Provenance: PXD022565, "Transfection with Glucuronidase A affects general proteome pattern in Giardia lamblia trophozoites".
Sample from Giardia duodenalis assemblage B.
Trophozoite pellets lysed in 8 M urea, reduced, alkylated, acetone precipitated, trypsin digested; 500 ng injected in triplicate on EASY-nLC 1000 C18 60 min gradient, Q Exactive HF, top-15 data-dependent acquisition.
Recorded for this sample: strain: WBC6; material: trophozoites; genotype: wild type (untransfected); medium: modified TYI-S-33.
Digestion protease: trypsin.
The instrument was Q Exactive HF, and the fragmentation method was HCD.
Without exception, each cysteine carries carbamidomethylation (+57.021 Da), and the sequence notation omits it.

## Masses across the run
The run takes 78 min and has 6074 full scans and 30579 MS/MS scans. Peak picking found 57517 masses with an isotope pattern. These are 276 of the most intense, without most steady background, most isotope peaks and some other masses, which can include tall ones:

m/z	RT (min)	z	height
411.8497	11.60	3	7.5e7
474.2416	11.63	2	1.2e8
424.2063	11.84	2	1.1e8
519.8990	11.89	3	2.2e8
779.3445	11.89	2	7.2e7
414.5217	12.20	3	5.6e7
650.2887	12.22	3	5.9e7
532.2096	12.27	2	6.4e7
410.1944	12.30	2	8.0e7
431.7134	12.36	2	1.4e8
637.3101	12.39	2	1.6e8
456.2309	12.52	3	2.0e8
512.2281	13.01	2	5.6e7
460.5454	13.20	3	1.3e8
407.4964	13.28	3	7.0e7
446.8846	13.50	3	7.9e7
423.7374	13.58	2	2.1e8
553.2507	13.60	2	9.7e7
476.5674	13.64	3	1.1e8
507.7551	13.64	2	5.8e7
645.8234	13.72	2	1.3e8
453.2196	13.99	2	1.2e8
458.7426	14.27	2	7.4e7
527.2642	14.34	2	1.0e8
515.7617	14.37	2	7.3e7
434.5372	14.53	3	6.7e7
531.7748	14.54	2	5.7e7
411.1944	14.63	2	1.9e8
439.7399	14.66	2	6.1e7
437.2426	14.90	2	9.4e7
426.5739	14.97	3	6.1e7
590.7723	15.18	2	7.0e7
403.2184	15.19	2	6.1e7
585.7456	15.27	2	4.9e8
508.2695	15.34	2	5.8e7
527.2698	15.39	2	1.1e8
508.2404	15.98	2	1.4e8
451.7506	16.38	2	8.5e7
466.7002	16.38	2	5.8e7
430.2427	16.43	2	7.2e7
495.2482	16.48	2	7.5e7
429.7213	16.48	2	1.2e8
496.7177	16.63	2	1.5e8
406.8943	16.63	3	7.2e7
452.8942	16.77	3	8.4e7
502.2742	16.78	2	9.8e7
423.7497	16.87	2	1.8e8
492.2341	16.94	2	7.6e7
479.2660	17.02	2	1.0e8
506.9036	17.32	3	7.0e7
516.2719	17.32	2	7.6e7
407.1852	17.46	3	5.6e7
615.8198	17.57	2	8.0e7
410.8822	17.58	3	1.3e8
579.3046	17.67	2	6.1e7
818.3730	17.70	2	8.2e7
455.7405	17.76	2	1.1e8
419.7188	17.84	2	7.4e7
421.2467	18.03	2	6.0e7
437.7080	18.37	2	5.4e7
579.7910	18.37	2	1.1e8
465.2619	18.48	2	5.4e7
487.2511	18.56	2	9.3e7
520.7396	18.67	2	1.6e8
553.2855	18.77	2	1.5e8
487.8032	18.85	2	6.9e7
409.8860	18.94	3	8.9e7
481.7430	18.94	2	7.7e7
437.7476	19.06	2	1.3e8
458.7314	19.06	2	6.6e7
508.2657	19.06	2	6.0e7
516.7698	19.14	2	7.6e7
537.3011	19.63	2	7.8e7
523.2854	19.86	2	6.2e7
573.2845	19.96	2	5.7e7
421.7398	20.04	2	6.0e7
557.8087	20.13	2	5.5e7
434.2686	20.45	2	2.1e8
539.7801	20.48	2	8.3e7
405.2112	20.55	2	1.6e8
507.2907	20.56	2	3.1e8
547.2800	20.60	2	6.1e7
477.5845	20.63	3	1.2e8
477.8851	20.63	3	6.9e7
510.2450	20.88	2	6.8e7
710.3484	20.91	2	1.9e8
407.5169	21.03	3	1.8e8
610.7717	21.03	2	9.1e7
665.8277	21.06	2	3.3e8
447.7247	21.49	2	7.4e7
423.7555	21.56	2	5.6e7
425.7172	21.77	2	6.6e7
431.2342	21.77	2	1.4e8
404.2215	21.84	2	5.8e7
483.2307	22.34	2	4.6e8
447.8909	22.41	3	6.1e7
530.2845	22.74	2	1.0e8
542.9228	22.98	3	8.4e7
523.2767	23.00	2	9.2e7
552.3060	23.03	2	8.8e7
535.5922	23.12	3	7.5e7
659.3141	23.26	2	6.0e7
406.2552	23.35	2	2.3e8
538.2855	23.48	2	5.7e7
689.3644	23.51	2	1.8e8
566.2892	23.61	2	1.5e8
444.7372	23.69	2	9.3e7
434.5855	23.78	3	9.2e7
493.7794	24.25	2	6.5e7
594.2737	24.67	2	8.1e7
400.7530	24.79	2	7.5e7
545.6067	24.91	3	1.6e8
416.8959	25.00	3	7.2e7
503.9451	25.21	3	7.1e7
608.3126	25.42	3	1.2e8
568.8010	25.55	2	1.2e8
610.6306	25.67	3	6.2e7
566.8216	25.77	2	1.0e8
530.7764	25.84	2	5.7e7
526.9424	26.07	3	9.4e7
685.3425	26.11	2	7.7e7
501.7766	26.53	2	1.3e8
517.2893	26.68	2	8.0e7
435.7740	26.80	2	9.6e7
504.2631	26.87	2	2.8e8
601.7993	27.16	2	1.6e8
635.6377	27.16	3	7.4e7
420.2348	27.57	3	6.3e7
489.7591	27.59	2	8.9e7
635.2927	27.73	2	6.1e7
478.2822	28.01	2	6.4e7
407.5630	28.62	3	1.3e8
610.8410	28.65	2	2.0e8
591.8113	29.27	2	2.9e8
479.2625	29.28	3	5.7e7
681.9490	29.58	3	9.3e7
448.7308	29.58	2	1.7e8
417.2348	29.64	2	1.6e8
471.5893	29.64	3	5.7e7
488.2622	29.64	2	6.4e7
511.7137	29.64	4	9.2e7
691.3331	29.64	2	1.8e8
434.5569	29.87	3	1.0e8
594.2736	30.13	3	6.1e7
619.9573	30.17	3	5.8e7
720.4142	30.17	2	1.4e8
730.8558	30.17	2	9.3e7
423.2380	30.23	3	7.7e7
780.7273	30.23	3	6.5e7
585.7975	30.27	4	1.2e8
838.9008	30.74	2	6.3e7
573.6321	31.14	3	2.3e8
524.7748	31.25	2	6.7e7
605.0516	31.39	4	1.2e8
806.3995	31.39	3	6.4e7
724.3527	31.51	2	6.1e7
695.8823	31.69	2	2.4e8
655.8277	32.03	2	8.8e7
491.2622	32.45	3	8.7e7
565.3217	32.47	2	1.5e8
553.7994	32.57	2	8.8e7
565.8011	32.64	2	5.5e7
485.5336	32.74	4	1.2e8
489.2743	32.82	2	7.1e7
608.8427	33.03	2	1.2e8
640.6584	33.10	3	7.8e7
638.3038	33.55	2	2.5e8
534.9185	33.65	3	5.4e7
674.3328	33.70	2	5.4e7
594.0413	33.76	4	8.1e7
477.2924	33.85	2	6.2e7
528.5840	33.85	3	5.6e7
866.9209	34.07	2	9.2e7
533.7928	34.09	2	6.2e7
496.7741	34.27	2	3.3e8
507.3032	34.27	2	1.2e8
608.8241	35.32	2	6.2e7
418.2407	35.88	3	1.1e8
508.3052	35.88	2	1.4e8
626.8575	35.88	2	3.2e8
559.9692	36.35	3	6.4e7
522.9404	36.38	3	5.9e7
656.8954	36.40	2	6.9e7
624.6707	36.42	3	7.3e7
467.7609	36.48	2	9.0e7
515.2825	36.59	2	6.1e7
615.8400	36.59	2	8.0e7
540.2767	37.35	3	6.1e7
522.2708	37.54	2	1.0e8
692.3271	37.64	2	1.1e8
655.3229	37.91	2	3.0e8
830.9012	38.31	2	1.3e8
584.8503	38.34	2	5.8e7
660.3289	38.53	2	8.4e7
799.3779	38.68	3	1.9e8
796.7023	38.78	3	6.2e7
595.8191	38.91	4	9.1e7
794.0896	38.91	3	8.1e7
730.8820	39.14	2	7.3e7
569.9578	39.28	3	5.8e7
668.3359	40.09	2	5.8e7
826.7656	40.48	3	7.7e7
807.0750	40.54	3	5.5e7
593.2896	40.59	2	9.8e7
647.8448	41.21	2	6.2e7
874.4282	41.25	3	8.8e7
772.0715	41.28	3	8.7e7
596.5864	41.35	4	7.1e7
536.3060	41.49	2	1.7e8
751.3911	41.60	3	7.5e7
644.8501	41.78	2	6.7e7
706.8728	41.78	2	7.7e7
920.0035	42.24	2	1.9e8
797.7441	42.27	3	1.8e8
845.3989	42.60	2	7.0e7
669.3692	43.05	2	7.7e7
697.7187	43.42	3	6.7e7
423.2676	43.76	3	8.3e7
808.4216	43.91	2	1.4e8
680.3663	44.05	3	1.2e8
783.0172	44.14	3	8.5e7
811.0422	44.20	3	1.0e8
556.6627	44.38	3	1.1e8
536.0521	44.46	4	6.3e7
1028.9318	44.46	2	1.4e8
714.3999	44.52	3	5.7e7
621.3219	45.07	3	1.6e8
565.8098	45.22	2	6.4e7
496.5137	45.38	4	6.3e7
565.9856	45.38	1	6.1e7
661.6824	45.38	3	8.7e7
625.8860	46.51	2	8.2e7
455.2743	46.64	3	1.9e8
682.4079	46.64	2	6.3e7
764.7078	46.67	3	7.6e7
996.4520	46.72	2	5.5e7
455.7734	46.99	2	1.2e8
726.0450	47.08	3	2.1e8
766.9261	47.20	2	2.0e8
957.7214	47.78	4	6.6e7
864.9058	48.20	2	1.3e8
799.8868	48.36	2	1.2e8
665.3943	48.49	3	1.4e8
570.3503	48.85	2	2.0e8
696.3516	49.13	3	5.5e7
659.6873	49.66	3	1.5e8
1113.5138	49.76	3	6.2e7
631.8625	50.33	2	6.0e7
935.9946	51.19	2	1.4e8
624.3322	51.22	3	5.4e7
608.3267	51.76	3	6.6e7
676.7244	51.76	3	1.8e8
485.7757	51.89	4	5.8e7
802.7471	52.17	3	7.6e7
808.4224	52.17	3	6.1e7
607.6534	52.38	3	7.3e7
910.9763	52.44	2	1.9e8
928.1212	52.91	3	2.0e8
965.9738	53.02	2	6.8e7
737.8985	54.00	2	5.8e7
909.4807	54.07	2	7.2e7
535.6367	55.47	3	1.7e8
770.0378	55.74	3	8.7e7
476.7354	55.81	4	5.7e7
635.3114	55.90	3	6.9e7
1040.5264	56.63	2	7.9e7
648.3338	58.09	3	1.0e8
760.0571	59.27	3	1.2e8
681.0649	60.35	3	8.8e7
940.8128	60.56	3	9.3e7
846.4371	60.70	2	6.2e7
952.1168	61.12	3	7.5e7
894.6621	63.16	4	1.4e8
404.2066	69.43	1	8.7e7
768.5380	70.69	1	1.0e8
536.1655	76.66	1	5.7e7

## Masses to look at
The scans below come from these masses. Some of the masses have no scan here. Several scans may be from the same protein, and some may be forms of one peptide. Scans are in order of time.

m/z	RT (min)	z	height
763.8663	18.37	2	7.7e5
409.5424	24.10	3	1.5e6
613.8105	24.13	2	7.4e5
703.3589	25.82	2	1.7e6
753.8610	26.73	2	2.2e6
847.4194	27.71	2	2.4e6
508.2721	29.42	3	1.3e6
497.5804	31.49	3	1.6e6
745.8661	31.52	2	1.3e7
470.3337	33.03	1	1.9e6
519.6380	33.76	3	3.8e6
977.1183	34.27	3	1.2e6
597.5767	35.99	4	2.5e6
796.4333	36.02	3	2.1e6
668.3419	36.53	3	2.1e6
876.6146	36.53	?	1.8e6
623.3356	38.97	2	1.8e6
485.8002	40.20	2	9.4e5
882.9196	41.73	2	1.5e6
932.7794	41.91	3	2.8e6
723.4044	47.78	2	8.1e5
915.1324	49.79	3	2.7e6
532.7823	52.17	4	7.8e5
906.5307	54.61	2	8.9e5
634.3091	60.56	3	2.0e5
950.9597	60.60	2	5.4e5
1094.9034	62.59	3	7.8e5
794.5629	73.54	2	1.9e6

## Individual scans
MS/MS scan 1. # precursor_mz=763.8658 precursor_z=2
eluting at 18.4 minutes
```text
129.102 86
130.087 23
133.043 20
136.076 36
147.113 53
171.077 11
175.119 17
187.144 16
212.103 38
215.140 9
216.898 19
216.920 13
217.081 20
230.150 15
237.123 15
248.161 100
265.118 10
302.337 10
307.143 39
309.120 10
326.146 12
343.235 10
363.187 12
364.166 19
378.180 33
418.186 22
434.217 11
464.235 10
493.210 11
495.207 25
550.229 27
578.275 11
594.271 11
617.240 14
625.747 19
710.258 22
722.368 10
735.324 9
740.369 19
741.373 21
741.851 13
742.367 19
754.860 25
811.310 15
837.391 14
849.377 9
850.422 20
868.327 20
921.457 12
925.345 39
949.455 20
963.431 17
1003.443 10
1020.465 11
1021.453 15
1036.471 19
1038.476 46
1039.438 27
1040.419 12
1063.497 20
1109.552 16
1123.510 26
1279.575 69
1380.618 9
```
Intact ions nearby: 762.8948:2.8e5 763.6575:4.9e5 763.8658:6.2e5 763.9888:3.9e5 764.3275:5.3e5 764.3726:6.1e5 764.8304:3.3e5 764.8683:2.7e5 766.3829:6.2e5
Interpreted peaks: 147.113 [y1] | 248.161 [y2] | 363.187 [y3] | 464.235 [y4] | 578.275 [y5] | 1109.552 [y10] | 418.186 [b3] | 735.324 [b6] | 949.455 [b8] | 1063.497 [b9] | 1279.575 [b11] | 1380.618 [b12] | 129.102 [y1-18] | 130.087 [y1-17] | 230.150 [y2-18] | 921.457 [a8] | 754.860 [parent-18^2] | 133.043 [imm. C(cam)] | 136.076 [imm. Y]
Peptide candidates:
  TCRPGYTINTDTK - low
  TCRPGYTLNTDTK - low

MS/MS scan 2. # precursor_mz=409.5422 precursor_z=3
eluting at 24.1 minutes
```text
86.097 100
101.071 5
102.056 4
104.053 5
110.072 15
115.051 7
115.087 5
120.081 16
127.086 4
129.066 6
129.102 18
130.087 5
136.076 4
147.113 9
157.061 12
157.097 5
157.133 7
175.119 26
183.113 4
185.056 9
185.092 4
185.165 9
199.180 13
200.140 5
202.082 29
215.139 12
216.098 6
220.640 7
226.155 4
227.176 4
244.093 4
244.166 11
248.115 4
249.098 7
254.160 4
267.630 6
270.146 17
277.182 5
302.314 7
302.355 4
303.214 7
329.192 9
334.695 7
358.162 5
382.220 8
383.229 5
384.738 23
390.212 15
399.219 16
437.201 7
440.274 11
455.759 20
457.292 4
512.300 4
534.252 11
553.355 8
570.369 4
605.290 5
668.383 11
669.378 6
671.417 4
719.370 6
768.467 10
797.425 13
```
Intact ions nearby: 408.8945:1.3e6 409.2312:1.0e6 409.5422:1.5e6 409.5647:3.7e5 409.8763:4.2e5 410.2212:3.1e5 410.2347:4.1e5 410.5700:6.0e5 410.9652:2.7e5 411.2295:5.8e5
Interpreted peaks: 175.119 [y1] | 437.201 [y3] | 534.252 [y4] | 267.630 [y4^2] | 248.115 [b2-18] | 249.098 [b2-17] | 101.071 [a1] | 86.097 [imm. L/I] | 104.053 [imm. M] | 110.072 [imm. H]
Peptide candidates:
  QHIINSPMMR - fairly high
Likely also present: SNILEDIHKR, charge 3, m/z 408.89; its peaks: 202.082 [b2] | 303.214 [y2] | 440.274 [y3] | 553.355 [y4] | 668.383 [y5] | 797.425 [y6]

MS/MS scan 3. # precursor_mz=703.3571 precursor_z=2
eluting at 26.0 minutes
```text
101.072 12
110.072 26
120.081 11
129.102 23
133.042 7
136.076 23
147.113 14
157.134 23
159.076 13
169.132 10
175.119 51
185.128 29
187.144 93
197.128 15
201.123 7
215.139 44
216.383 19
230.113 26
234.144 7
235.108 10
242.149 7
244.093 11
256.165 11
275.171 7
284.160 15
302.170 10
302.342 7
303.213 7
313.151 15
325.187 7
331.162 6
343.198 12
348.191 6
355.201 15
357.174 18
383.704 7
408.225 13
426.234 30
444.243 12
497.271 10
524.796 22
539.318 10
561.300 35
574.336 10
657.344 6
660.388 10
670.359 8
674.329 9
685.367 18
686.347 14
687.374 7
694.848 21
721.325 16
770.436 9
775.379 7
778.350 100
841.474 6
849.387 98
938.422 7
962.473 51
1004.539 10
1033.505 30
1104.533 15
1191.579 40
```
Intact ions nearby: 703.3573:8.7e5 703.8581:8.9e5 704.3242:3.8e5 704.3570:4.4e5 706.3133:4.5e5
Interpreted peaks: 175.119 [y1] | 561.300 [y5] | 721.325 [y6] | 778.350 [y7] | 849.387 [y8] | 962.473 [y9] | 1033.505 [y10] | 1104.533 [y11] | 1191.579 [y12] | 215.139 [b2] | 302.170 [b3] | 444.243 [b5] | 197.128 [b2-18] | 284.160 [b3-18] | 355.201 [b4-18] | 426.234 [b5-18] | 539.318 [b6-18] | 187.144 [a2] | 694.848 [parent-17^2] | 157.134 [internal AL-28] | 159.076 [internal SA] | 185.128 [internal AL] | 201.123 [internal IS] | 230.113 [internal SAA] | 242.149 [internal LAG] | 256.165 [internal AAL] | 343.198 [internal ISAA] | 133.042 [imm. C(cam)]
Peptide candidates:
  TISAALAGCPSTTR - high

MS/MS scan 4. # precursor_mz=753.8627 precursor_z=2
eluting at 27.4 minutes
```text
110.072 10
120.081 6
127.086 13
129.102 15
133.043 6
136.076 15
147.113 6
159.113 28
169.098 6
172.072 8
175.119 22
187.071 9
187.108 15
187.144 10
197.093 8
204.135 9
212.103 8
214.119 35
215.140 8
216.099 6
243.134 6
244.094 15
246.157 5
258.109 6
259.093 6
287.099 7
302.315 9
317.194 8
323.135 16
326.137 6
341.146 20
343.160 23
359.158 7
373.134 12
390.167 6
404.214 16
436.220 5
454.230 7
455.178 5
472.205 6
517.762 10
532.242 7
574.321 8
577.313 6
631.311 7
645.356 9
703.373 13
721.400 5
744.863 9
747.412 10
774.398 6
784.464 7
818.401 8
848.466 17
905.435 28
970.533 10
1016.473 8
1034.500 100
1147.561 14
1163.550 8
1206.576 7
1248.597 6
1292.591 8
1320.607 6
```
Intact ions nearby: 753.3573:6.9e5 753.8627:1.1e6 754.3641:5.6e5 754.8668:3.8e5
Interpreted peaks: 175.119 [y1] | 246.157 [y2] | 317.194 [y3] | 577.313 [y5] | 747.412 [y7] | 848.466 [y8] | 517.762 [y10^2] | 1206.576 [y12] | 1320.607 [y13] | 187.108 [b2] | 784.464 [y8-64] | 970.533 [y10-64] | 169.098 [b2-18] | 341.146 [b4-17] | 159.113 [a2] | 744.863 [parent-18^2] | 287.099 [internal NGD]
Peptide candidates:
  SVNGDGETGLM(+15.99)IAAR - high
Likely also present: VNEEPYEAAVAEGK, charge 2, m/z 753.36; its peaks: 147.113 [y1] | 204.135 [y2] | 214.119 [b2] | 343.160 [b3] | 404.214 [y4] | 472.205 [b4] | 574.321 [y6] | 645.356 [y7] | 774.398 [y8] | 1163.550 [y11]

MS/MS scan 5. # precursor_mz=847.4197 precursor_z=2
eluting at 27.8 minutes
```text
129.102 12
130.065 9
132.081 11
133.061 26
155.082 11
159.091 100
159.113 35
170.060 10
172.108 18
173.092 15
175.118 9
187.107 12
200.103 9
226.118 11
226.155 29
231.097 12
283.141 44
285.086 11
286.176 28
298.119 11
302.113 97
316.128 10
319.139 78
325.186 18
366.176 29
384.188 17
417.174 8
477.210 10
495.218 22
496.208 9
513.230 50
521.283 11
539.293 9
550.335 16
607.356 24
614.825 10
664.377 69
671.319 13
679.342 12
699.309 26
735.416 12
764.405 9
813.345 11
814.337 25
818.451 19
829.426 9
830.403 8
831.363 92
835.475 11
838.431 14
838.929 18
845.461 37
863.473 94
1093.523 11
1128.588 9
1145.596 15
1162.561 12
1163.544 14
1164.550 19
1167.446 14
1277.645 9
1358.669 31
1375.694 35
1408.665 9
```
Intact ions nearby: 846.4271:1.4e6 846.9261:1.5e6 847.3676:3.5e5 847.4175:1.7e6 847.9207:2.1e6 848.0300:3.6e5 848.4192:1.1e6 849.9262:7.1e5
Interpreted peaks: 133.061 [y1] | 319.139 [y2] | 831.363 [y7] | 200.103 [b2] | 539.293 [b6] | 764.405 [b8] | 863.473 [b9] | 1145.596 [b12] | 1375.694 [b14] | 302.113 [y2-17] | 813.345 [y7-18] | 814.337 [y7-17] | 521.283 [b6-18] | 845.461 [b9-18] | 1128.588 [b12-17] | 614.825 [b13-18^2] | 1358.669 [b14-17] | 679.342 [b14-18^2] | 172.108 [a2] | 835.475 [a9] | 155.082 [internal GP] | 226.118 [internal PQ] | 226.155 [internal PK] | 231.097 [internal TE] | 283.141 [internal PGQ] | 298.119 [internal EW-18] | 316.128 [internal EW] | 325.186 [internal PQV] | 384.188 [internal PGQT] | 417.174 [internal TEW] | 513.230 [internal PGQTE] | 550.335 [internal PKPQV] | 699.309 [internal PGQTEW] | 159.091 [imm. W]
Peptide candidates:
  QAGGPKPQVPGQTEWN - fairly high

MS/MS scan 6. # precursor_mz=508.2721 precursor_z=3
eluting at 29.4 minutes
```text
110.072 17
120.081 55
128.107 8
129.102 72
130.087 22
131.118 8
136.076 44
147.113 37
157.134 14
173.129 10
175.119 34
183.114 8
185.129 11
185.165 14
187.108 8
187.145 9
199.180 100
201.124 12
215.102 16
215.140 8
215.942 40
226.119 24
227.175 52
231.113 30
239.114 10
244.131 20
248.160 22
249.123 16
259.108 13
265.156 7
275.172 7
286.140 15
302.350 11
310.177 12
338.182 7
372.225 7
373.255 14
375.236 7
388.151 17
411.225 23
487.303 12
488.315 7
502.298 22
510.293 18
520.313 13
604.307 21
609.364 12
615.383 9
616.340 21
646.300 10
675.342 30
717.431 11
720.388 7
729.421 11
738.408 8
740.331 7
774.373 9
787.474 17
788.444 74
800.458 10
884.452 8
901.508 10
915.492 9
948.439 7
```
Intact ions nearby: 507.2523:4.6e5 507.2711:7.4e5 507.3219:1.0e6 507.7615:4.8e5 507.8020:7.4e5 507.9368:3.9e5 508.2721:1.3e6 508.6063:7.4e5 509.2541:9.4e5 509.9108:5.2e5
Interpreted peaks: 175.119 [y1] | 373.255 [y3] | 502.298 [y4] | 615.383 [y5] | 729.421 [y6] | 239.114 [b2] | 338.182 [b3] | 110.072 [imm. H]
Peptide candidates:
  THVNLDNNLEVVR - fairly high
Likely also present: VDALEGALAR, charge 2, m/z 507.78; its peaks: 215.102 [b2] | 286.140 [b3] | 616.340 [y6] | 800.458 [y8] | 915.492 [y9]

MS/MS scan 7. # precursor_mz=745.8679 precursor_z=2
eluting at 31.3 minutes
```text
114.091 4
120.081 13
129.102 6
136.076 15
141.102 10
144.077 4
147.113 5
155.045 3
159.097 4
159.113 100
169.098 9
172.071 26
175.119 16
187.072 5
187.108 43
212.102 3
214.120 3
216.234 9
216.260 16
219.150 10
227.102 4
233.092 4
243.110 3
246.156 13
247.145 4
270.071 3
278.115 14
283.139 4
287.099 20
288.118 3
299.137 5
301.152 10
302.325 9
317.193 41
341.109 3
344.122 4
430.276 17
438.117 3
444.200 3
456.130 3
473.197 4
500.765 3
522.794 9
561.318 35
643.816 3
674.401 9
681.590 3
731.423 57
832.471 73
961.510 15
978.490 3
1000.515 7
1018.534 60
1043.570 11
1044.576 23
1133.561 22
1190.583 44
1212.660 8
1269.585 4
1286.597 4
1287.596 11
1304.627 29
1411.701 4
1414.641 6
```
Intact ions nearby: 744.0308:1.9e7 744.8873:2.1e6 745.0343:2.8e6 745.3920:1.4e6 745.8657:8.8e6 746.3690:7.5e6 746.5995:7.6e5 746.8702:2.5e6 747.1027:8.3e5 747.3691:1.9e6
Compared with scan 4, the neutral mass is about 15.99 Da lighter. The peaks in common include scan 4's b2, y1, y2 and y3. Shifted by that mass: that scan's y5 to 561.318, y7 to 731.423, y8 to 832.471, y12 to 1190.583, y13 to 1304.627.
Interpreted peaks: 175.119 [y1] | 246.156 [y2] | 317.193 [y3] | 430.276 [y4] | 561.318 [y5] | 674.401 [y6] | 731.423 [y7] | 832.471 [y8] | 961.510 [y9] | 1018.534 [y10] | 1133.561 [y11] | 1190.583 [y12] | 1304.627 [y13] | 187.108 [b2] | 301.152 [b3] | 473.197 [b5] | 1000.515 [y10-18] | 500.765 [y10-18^2] | 1287.596 [y13-17] | 643.816 [y13-18^2] | 169.098 [b2-18] | 283.139 [b3-18] | 159.113 [a2] | 144.077 [internal NG-28] | 172.071 [internal NG] | 187.072 [internal GE] | 214.120 [internal VN] | 287.099 [internal NGD] | 288.118 [internal GET] | 344.122 [internal NGDG]
Peptide candidates:
  SVNGDGETGLMIAAR - high

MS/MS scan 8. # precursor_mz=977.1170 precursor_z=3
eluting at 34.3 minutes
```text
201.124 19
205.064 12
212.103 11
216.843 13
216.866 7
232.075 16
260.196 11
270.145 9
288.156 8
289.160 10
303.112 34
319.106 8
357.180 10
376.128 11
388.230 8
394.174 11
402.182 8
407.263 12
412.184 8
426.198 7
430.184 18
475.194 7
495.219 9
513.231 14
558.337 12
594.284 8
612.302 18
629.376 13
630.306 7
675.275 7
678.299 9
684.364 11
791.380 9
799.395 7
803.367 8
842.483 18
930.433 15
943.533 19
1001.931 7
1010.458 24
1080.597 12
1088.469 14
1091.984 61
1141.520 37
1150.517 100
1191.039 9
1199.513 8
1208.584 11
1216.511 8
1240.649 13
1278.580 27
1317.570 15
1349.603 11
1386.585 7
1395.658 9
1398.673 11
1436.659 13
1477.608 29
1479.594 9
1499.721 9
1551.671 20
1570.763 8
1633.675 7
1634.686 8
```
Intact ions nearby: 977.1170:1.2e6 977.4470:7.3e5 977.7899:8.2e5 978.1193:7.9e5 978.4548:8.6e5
Interpreted peaks: 289.160 [y2] | 388.230 [y3] | 558.337 [y5] | 629.376 [y6] | 842.483 [y9] | 943.533 [y10] | 1080.597 [y11] | 1398.673 [y14] | 1499.721 [y15] | 1570.763 [y16] | 930.433 [y19^2] | 1010.458 [y20^2] | 1091.984 [y21^2] | 1141.520 [y22^2] | 1191.039 [y23^2] | 201.124 [b2] | 288.156 [b3] | 612.302 [y12-17^2] | 1001.931 [y20-17^2] | 270.145 [b3-18] | 357.180 [b4-18] | 630.306 [b7-18]
Peptide candidates:
  SLSSSSVVYCSSDATSACHTGGVAGIVNR - high
Likely also present: M(+15.99)GNGVCTQCEDNYFLK, charge 2, m/z 976.40; its peaks: 205.064 [b2] | 260.196 [y2] | 319.106 [b3] | 376.128 [b4] | 407.263 [y3] | 475.194 [b5] | 799.395 [y6] | 1088.469 [y8] | 1317.570 [y10] | 1477.608 [y11]

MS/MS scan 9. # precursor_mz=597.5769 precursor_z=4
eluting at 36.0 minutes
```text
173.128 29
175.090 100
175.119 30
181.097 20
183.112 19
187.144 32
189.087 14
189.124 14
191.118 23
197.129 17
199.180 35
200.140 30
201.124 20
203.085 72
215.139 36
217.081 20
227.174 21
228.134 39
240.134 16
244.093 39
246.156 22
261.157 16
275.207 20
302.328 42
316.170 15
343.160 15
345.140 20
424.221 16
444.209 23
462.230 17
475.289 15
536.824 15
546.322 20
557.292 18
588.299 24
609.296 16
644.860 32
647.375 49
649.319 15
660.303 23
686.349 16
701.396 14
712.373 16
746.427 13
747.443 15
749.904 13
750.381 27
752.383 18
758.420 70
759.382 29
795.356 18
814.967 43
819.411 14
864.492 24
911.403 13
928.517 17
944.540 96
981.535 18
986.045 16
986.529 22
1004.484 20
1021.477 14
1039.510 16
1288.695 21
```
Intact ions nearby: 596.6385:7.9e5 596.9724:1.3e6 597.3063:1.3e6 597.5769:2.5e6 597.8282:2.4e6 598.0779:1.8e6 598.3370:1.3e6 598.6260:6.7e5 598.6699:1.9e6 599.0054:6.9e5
Interpreted peaks: 275.207 [y2] | 746.427 [y6] | 944.540 [y8] | 536.824 [y9^2] | 1288.695 [y11] | 644.860 [y11^2] | 701.396 [y12^2] | 758.420 [y13^2] | 814.967 [y14^2] | 864.492 [y15^2] | 928.517 [y16^2] | 986.045 [y17^2] | 203.085 [b2] | 316.170 [b3] | 660.303 [b6] | 759.382 [b7] | 749.904 [y13-17^2] | 175.090 [a2] | 343.160 [internal DQV] | 345.140 [internal TDQ] | 444.209 [internal TDQV]
Peptide candidates:
  AMLTDQVINISEKPTTEQLKK - high

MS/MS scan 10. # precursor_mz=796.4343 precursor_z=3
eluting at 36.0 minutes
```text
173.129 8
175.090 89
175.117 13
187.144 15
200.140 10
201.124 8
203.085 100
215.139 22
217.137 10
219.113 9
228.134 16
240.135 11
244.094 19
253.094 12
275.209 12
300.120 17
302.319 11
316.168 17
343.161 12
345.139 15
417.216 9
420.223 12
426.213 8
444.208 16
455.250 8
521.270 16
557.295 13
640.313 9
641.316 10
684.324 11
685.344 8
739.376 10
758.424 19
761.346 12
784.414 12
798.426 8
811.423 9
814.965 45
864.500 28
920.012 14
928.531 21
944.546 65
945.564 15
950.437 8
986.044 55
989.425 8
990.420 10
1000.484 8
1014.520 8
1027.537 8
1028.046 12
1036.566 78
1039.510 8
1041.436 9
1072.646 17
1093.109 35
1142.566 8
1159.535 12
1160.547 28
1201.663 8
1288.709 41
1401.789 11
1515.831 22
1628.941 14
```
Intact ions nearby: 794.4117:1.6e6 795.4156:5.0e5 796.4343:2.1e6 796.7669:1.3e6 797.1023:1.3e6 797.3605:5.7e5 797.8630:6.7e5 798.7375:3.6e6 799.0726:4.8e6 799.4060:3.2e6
Same neutral mass as scan 9, in a different charge state and at about the same time. Shared peaks include scan 9's y2, y8, y11, y13^2, y14^2, y15^2, y16^2 and y17^2.
Interpreted peaks: 275.209 [y2] | 944.546 [y8] | 1072.646 [y9] | 1201.663 [y10] | 1288.709 [y11] | 1401.789 [y12] | 1515.831 [y13] | 758.424 [y13^2] | 1628.941 [y14] | 814.965 [y14^2] | 864.500 [y15^2] | 928.531 [y16^2] | 986.044 [y17^2] | 1036.566 [y18^2] | 1093.109 [y19^2] | 203.085 [b2] | 316.168 [b3] | 417.216 [b4] | 920.012 [y16-17^2] | 1028.046 [y18-17^2] | 175.090 [a2] | 173.129 [internal IS-28] | 187.144 [internal LT-28] | 200.140 [internal QV-28] | 201.124 [internal IS] | 215.139 [internal LT] | 228.134 [internal QV] | 244.094 [internal DQ] | 343.161 [internal DQV] | 345.139 [internal TDQ] | 444.208 [internal TDQV]
Peptide candidates:
  AMLTDQVINISEKPTTEQLKK - high

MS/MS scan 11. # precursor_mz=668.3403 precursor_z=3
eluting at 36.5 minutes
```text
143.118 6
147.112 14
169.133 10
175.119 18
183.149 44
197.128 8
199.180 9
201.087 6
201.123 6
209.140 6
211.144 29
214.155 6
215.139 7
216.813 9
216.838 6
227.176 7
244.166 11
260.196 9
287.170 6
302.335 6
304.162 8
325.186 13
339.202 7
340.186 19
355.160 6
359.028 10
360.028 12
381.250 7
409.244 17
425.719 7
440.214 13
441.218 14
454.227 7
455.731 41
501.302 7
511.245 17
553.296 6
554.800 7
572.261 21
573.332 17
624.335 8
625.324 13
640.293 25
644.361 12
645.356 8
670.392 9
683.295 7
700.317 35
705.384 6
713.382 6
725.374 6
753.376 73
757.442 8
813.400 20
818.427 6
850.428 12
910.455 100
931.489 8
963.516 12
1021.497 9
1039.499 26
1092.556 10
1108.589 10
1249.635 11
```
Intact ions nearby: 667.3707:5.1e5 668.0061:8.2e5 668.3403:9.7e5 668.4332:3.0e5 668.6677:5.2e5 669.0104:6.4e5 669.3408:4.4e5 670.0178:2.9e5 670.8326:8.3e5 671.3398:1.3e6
Interpreted peaks: 175.119 [y1] | 304.162 [y2] | 441.218 [y3] | 572.261 [y4] | 700.317 [y5] | 813.400 [y6] | 910.455 [y7] | 455.731 [y7^2] | 1039.499 [y8] | 1249.635 [y10] | 625.324 [y10^2] | 211.144 [b2] | 553.296 [b5] | 624.335 [b6] | 753.376 [b7] | 850.428 [b8] | 963.516 [b9] | 1092.556 [b10] | 683.295 [y5-17] | 1021.497 [y8-18] | 511.245 [y8-18^2] | 183.149 [a2] | 169.133 [internal PV-28] | 197.128 [internal PV] | 201.087 [internal AE] | 325.186 [internal PVQ] | 339.202 [internal PLQ] | 340.186 [internal EPI] | 440.214 [internal PVQD] | 640.293 [internal PVQDAE]
Peptide candidates:
  LPVQDAEPIEPLQMHER selected as M+1 - high

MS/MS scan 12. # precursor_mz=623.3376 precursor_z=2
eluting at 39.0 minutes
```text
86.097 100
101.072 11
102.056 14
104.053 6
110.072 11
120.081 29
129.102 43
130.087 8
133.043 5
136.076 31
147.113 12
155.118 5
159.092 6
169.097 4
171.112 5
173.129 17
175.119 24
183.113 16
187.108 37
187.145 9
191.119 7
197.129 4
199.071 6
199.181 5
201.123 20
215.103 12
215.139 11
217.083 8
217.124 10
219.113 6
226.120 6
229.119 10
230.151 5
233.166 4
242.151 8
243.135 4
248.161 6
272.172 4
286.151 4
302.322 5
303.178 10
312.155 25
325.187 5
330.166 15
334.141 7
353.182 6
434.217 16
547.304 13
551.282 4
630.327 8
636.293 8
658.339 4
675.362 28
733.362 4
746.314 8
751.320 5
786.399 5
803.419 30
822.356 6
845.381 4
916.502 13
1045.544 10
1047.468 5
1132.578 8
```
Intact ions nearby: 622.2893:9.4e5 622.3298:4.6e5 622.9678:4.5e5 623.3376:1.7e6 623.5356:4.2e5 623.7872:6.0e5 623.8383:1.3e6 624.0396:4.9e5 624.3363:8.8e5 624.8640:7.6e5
Interpreted peaks: 175.119 [y1] | 303.178 [y2] | 434.217 [y3] | 547.304 [y4] | 675.362 [y5] | 803.419 [y6] | 916.502 [y7] | 1045.544 [y8] | 1132.578 [y9] | 201.123 [b2] | 330.166 [b3] | 286.151 [y2-17] | 658.339 [y5-17] | 786.399 [y6-17] | 183.113 [b2-18] | 312.155 [b3-18] | 173.129 [a2] | 199.071 [internal SE-18] | 215.139 [internal EL-28] | 217.083 [internal SE] | 242.151 [internal LQ] | 243.135 [internal EL] | 86.097 [imm. L/I] | 101.072 [imm. Q] | 102.056 [imm. E] | 104.053 [imm. M]
Peptide candidates:
  LSELQQLMQR - high

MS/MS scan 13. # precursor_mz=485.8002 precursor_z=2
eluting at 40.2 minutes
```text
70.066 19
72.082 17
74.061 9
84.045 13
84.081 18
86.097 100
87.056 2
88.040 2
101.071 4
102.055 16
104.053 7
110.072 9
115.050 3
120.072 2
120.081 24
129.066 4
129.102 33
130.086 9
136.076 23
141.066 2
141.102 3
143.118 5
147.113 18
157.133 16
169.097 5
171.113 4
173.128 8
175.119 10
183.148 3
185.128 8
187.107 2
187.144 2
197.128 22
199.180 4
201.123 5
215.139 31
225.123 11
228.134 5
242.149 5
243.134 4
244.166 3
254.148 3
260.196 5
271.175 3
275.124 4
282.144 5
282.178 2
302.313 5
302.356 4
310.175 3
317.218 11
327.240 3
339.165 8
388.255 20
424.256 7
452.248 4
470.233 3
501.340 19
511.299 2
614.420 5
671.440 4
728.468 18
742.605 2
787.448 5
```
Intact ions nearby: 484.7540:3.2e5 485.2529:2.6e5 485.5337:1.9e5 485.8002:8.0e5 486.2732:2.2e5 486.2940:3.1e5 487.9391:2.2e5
Interpreted peaks: 147.113 [y1] | 260.196 [y2] | 317.218 [y3] | 388.255 [y4] | 501.340 [y5] | 614.420 [y6] | 671.440 [y7] | 728.468 [y8] | 243.134 [b2] | 129.102 [y1-18] | 130.086 [y1-17] | 225.123 [b2-18] | 282.144 [b3-18] | 339.165 [b4-18] | 452.248 [b5-18] | 102.055 [a1] | 215.139 [a2] | 87.056 [internal GG-28] | 101.071 [internal AG-28] | 115.050 [internal GG] | 129.066 [internal AG] | 143.118 [internal LG-28] | 157.133 [internal IA-28] | 171.113 [internal LG] | 185.128 [internal IA] | 228.134 [internal LGG] | 242.149 [internal IAG] | 84.045 [imm. E-18] | 84.081 [imm. K-17] | 86.097 [imm. L/I]
Peptide candidates:
  ELGGLIAGLK - high

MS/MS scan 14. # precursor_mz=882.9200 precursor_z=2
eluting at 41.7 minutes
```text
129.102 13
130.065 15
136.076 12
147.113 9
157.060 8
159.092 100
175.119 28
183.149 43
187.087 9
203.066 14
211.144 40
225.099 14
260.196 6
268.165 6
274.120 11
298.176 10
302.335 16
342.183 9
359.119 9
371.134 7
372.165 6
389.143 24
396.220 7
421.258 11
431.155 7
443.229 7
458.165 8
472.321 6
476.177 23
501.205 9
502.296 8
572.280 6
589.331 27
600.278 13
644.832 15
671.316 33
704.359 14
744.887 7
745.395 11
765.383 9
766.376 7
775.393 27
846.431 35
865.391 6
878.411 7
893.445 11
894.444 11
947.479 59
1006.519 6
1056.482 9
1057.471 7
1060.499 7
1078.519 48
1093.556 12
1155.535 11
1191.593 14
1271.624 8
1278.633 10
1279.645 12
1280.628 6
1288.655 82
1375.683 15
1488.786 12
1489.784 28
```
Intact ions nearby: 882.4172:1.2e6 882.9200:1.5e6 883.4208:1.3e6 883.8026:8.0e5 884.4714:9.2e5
Interpreted peaks: 147.113 [y1] | 260.196 [y2] | 502.296 [y4] | 589.331 [y5] | 704.359 [y6] | 775.393 [y7] | 846.431 [y8] | 947.479 [y9] | 1078.519 [y10] | 1191.593 [y11] | 1288.655 [y12] | 644.832 [y12^2] | 1375.683 [y13] | 203.066 [b2] | 389.143 [b3] | 476.177 [b4] | 129.102 [y1-18] | 1060.499 [y10-18] | 1271.624 [y12-17] | 371.134 [b3-18] | 458.165 [b4-18] | 183.149 [internal PL-28] | 211.144 [internal PL] | 274.120 [internal WS] | 298.176 [internal SPL] | 342.183 [internal PLM] | 443.229 [internal PLMT] | 159.092 [imm. W]
Peptide candidates:
  SDWSPLMTAADSNQLK selected as M+1 - high

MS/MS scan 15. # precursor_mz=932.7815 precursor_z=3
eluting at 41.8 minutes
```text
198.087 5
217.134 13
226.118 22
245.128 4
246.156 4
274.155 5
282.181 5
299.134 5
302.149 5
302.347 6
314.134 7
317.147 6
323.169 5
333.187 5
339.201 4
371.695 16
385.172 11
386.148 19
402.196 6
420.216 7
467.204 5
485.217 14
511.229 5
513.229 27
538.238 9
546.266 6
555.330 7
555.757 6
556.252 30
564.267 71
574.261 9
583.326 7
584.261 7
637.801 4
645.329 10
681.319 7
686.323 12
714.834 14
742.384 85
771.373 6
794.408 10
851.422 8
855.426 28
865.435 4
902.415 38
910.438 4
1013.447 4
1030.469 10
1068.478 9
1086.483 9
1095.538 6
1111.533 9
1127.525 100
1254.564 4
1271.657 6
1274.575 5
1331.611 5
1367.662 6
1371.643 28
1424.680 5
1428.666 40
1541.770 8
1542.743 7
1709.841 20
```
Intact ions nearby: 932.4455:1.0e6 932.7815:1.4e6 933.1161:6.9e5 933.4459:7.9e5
Interpreted peaks: 246.156 [y2] | 333.187 [y3] | 420.216 [y4] | 645.329 [y6] | 323.169 [y6^2] | 742.384 [y7] | 371.695 [y7^2] | 902.415 [y8] | 1030.469 [y9] | 1127.525 [y10] | 564.267 [y10^2] | 637.801 [y11^2] | 1371.643 [y12] | 686.323 [y12^2] | 1428.666 [y13] | 714.834 [y13^2] | 1541.770 [y14] | 771.373 [y14^2] | 1709.841 [y16] | 855.426 [y16^2] | 1111.533 [y21^2] | 317.147 [b4] | 574.261 [b6] | 1086.483 [b11] | 1254.564 [b13] | 1367.662 [b14] | 1424.680 [b15] | 1013.447 [y9-17] | 555.757 [y10-17^2] | 910.438 [y17-18^2] | 198.087 [b3-18] | 299.134 [b4-18] | 485.217 [b5-18] | 556.252 [b6-18] | 1068.478 [b11-18] | 546.266 [a6] | 217.134 [internal PF-28] | 226.118 [internal QP] | 245.128 [internal PF] | 282.181 [internal PAL] | 302.149 [internal GPF] | 314.134 [internal PSE] | 339.201 [internal PALG] | 385.172 [internal APSE] | 386.148 [internal PQC] | 513.229 [internal PSEAQ] | 583.326 [internal PALGPF]
Peptide candidates:
  GSATWAPSEAQPALGPFPQCPPQSSAR selected as M+1 - high

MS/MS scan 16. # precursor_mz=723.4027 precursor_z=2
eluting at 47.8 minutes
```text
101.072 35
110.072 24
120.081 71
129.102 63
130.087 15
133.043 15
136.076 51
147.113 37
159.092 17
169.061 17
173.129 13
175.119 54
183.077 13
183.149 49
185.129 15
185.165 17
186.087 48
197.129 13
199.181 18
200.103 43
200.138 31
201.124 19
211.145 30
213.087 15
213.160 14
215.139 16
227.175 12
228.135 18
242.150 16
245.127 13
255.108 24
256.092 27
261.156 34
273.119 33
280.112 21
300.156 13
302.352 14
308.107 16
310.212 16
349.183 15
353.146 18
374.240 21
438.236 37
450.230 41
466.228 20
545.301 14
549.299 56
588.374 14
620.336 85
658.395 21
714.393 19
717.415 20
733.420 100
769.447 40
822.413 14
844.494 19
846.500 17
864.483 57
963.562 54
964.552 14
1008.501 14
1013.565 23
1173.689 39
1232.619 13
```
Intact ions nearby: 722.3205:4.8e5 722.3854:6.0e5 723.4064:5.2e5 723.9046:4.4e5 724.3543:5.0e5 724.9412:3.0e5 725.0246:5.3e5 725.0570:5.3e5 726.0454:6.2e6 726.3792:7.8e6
Interpreted peaks: 147.113 [y1] | 261.156 [y2] | 374.240 [y3] | 588.374 [y5] | 717.415 [y6] | 864.483 [y7] | 1173.689 [y10] | 186.087 [b2] | 273.119 [b3] | 129.102 [y1-18] | 130.087 [y1-17] | 169.061 [b2-17] | 255.108 [b3-18] | 256.092 [b3-17] | 353.146 [b4-17] | 466.228 [b5-17] | 101.072 [a1] | 245.127 [a3] | 714.393 [parent-18^2] | 310.212 [internal PIV] | 120.081 [imm. F]
Peptide candidates:
  QGSPIVFETLLNK - high

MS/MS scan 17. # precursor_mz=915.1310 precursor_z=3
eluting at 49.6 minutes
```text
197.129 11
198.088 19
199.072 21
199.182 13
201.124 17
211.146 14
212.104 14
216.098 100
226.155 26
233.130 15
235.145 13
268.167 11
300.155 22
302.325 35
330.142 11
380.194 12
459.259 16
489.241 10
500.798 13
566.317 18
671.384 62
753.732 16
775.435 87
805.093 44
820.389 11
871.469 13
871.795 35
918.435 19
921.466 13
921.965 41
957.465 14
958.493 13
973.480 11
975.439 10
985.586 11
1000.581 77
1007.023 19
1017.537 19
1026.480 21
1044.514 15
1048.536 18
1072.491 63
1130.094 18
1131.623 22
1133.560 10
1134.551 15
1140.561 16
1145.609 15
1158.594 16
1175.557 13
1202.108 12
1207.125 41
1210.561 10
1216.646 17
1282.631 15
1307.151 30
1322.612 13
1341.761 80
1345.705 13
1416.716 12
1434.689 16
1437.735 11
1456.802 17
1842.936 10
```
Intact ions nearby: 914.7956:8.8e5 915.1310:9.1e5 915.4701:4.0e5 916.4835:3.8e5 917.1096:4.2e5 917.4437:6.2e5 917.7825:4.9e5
Interpreted peaks: 775.435 [y7] | 1000.581 [y9] | 500.798 [y9^2] | 1131.623 [y10] | 566.317 [y10^2] | 1341.761 [y12] | 671.384 [y12^2] | 1456.802 [y13] | 871.469 [y16^2] | 1017.537 [y18^2] | 1130.094 [y21^2] | 1158.594 [y22^2] | 1207.125 [y23^2] | 805.093 [y23^3] | 216.098 [b2] | 330.142 [b3] | 198.088 [b2-18] | 199.072 [b2-17] | 201.124 [internal SL] | 211.146 [internal PI] | 212.104 [internal NP] | 226.155 [internal PK] | 300.155 [internal ALD] | 380.194 [internal PGPGA]
Peptide candidates:
  NTNPGPGAYETALDPIMPKPPSFSLK selected as M+1 - fairly high

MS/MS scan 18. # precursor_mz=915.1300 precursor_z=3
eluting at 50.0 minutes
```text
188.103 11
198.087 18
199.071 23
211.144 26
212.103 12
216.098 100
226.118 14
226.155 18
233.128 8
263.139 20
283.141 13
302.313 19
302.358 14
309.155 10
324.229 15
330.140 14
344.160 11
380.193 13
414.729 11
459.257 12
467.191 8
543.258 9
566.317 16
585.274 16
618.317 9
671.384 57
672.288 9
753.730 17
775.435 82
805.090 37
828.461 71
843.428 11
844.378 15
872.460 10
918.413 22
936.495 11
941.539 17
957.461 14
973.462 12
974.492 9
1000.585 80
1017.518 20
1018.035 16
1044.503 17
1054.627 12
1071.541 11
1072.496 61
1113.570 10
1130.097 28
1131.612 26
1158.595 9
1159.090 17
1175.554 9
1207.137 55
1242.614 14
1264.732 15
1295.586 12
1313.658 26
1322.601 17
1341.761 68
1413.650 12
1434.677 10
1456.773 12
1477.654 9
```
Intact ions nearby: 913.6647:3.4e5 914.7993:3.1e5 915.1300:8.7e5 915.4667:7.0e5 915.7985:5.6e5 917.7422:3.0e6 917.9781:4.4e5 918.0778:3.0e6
Interpreted peaks: 775.435 [y7] | 1000.585 [y9] | 1131.612 [y10] | 566.317 [y10^2] | 1341.761 [y12] | 671.384 [y12^2] | 1456.773 [y13] | 1017.518 [y18^2] | 1130.097 [y21^2] | 1158.595 [y22^2] | 1207.137 [y23^2] | 805.090 [y23^3] | 216.098 [b2] | 330.140 [b3] | 198.087 [b2-18] | 199.071 [b2-17] | 467.191 [b5-17] | 188.103 [a2] | 211.144 [internal PI] | 212.103 [internal NP] | 226.118 [internal PGA] | 226.155 [internal PK] | 283.141 [internal GPGA] | 309.155 [internal PGPG] | 380.193 [internal PGPGA] | 543.258 [internal PGPGAY] | 1159.090 [y22^2 M+1]
Peptide candidates:
  NTNPGPGAYETALDPIMPKPPSFSLK selected as M+1 - fairly high

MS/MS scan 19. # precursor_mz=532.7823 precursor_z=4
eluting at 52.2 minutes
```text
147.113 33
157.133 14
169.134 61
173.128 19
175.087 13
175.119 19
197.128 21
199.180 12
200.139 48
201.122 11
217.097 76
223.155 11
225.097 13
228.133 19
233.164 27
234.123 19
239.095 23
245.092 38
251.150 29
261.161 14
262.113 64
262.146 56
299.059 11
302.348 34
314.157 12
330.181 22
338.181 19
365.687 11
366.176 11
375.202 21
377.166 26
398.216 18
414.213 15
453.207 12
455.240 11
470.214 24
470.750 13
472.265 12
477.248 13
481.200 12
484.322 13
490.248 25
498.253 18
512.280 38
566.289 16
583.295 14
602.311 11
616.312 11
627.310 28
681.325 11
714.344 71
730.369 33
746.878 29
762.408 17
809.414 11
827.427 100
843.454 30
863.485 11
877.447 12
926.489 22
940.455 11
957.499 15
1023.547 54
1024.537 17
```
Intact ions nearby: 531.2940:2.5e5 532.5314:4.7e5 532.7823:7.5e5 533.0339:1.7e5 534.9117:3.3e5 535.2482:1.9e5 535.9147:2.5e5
Interpreted peaks: 147.113 [y1] | 377.166 [y3] | 490.248 [y4] | 627.310 [y5] | 314.157 [y5^2] | 714.344 [y6] | 827.427 [y7] | 414.213 [y7^2] | 926.489 [y8] | 1023.547 [y9] | 512.280 [y9^2] | 746.878 [y13^2] | 498.253 [y13^3] | 375.202 [b3] | 809.414 [y7-18] | 455.240 [y8-17^2] | 245.092 [b2-17] | 234.123 [a2] | 338.181 [internal LSH] | 366.176 [internal HLD] | 398.216 [internal FLH] | 453.207 [internal SHLD] | 470.214 [internal HGFQ] | 481.200 [internal HLDD]
Peptide candidates:
  FNIFLHGFQPVLSHLDDK selected as M+1 - high

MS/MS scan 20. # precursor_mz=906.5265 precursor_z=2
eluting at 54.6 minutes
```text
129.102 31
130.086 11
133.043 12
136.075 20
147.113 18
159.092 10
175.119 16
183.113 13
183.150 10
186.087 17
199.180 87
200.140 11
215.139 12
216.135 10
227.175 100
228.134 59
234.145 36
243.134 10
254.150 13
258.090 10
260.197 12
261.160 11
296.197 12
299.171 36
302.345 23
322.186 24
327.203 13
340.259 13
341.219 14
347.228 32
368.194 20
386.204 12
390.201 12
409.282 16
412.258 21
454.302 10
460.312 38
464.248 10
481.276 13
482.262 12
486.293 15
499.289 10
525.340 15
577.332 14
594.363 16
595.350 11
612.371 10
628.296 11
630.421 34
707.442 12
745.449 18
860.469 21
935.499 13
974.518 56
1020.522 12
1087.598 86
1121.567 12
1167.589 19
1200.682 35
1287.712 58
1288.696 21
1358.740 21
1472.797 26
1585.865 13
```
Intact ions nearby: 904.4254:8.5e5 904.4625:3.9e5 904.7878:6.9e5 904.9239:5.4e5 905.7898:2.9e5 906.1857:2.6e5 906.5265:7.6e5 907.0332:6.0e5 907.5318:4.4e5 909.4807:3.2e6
Interpreted peaks: 147.113 [y1] | 234.145 [y2] | 347.228 [y3] | 460.312 [y4] | 630.421 [y6] | 745.449 [y7] | 860.469 [y8] | 974.518 [y9] | 1087.598 [y10] | 1200.682 [y11] | 1287.712 [y12] | 1358.740 [y13] | 1472.797 [y14] | 1585.865 [y15] | 227.175 [b2] | 340.259 [b3] | 454.302 [b4] | 525.340 [b5] | 612.371 [b6] | 129.102 [y1-18] | 130.086 [y1-17] | 216.135 [y2-18] | 594.363 [b6-18] | 595.350 [b6-17] | 707.442 [b7-18] | 199.180 [a2] | 186.087 [internal NA] | 200.140 [internal LN-28] | 228.134 [internal LN] | 299.171 [internal LNA] | 341.219 [internal ILN] | 386.204 [internal LNAS] | 412.258 [internal ILNA]
Peptide candidates:
  LILNASILNDDGILLSK - high

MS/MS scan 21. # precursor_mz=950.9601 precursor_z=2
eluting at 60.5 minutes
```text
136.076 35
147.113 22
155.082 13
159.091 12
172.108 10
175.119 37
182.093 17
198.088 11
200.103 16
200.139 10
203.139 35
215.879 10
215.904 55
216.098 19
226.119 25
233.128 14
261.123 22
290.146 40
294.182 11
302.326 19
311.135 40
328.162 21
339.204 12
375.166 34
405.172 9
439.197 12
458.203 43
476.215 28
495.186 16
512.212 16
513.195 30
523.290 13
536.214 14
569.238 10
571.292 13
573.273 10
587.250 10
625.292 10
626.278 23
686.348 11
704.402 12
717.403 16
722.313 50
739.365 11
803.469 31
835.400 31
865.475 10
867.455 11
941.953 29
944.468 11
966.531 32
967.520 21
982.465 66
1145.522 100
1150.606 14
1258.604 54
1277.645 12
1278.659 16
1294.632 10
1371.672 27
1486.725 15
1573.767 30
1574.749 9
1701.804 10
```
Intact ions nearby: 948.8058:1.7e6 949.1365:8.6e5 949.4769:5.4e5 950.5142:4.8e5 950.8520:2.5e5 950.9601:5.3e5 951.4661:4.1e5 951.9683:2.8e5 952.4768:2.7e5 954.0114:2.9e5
Interpreted peaks: 175.119 [y1] | 290.146 [y2] | 405.172 [y3] | 536.214 [y4] | 722.313 [y6] | 835.400 [y7] | 982.465 [y8] | 1145.522 [y9] | 573.273 [y9^2] | 1258.604 [y10] | 686.348 [y11^2] | 1486.725 [y12] | 1573.767 [y13] | 1701.804 [y14] | 200.103 [b2] | 328.162 [b3] | 182.093 [b2-18] | 311.135 [b3-17] | 512.212 [b5-18] | 513.195 [b5-17] | 625.292 [b6-18] | 626.278 [b6-17] | 739.365 [b7-17] | 172.108 [a2] | 941.953 [parent-18^2] | 198.088 [internal QS-18] | 216.098 [internal QS] | 136.076 [imm. Y]
Peptide candidates:
  QAQSDLLYFISVMDDR - high

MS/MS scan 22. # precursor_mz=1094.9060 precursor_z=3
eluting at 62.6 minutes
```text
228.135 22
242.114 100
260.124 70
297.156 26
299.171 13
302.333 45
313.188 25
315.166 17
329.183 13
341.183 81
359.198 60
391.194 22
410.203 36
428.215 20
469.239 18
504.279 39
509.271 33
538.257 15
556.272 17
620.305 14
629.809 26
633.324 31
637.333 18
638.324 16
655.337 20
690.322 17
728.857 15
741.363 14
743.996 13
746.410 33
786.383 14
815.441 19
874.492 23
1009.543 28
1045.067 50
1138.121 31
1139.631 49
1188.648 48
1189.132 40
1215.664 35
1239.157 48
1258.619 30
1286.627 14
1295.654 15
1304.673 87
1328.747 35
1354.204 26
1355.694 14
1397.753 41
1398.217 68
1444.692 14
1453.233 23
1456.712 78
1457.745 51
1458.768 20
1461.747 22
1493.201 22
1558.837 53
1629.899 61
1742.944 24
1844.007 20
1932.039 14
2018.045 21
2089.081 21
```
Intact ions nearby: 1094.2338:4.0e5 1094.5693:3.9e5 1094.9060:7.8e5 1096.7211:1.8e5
Interpreted peaks: 391.194 [y3] | 504.279 [y4] | 633.324 [y5] | 746.410 [y6] | 874.492 [y7] | 1215.664 [y10] | 1328.747 [y11] | 1558.837 [y13] | 1629.899 [y14] | 815.441 [y14^2] | 1742.944 [y15] | 1844.007 [y16] | 2018.045 [y18] | 1009.543 [y18^2] | 2089.081 [y19] | 1045.067 [y19^2] | 1138.121 [y21^2] | 1188.648 [y22^2] | 1239.157 [y23^2] | 1304.673 [y24^2] | 1354.204 [y25^2] | 1397.753 [y26^2] | 1461.747 [y27^2] | 260.124 [b3] | 359.198 [b4] | 1295.654 [y24-18^2] | 1453.233 [y27-17^2] | 242.114 [b3-18] | 341.183 [b4-18] | 469.239 [b5-18] | 556.272 [b6-18] | 655.337 [b7-18] | 786.383 [b8-18] | 228.135 [internal VQ] | 297.156 [internal VQS-18] | 315.166 [internal VQS] | 329.183 [internal TVQ]
Peptide candidates:
  SATVQSVMTTSVASSTLATEINNLKLELSER selected as M+2 - high

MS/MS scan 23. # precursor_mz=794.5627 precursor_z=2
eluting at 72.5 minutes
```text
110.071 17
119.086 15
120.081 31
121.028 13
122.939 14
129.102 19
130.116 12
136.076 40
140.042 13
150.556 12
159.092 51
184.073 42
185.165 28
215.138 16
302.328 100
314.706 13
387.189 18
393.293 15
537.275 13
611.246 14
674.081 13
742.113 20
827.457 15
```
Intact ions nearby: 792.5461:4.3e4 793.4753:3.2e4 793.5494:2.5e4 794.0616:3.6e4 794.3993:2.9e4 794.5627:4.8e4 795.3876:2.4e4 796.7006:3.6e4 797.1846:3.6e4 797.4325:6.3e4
Interpreted peaks: -
Peptide candidates: none found

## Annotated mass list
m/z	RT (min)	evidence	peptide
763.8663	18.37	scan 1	TCRPGYTINTDTK (I or L uncertain)
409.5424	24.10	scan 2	QHIINSPMMR
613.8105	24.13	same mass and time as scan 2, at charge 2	QHIINSPMMR
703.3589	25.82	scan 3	TISAALAGCPSTTR
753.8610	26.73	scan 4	SVNGDGETGLM(+15.99)IAAR
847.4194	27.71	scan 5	QAGGPKPQVPGQTEWN
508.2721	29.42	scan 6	THVNLDNNLEVVR
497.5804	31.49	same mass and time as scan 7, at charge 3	SVNGDGETGLMIAAR
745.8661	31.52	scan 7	SVNGDGETGLMIAAR
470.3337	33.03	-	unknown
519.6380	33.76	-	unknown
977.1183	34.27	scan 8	SLSSSSVVYCSSDATSACHTGGVAGIVNR
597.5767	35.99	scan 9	AMLTDQVINISEKPTTEQLKK
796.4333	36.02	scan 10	AMLTDQVINISEKPTTEQLKK
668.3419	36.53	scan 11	LPVQDAEPIEPLQMHER selected as M+1
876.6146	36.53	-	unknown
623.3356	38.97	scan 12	LSELQQLMQR
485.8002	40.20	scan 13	ELGGLIAGLK
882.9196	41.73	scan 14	SDWSPLMTAADSNQLK selected as M+1
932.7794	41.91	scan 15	GSATWAPSEAQPALGPFPQCPPQSSAR selected as M+1
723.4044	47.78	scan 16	QGSPIVFETLLNK
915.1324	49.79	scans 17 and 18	NTNPGPGAYETALDPIMPKPPSFSLK selected as M+1
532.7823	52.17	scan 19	FNIFLHGFQPVLSHLDDK selected as M+1
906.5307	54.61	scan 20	LILNASILNDDGILLSK
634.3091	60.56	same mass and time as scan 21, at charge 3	QAQSDLLYFISVMDDR
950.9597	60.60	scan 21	QAQSDLLYFISVMDDR
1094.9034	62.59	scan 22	SATVQSVMTTSVASSTLATEINNLKLELSER selected as M+2
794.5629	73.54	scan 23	unknown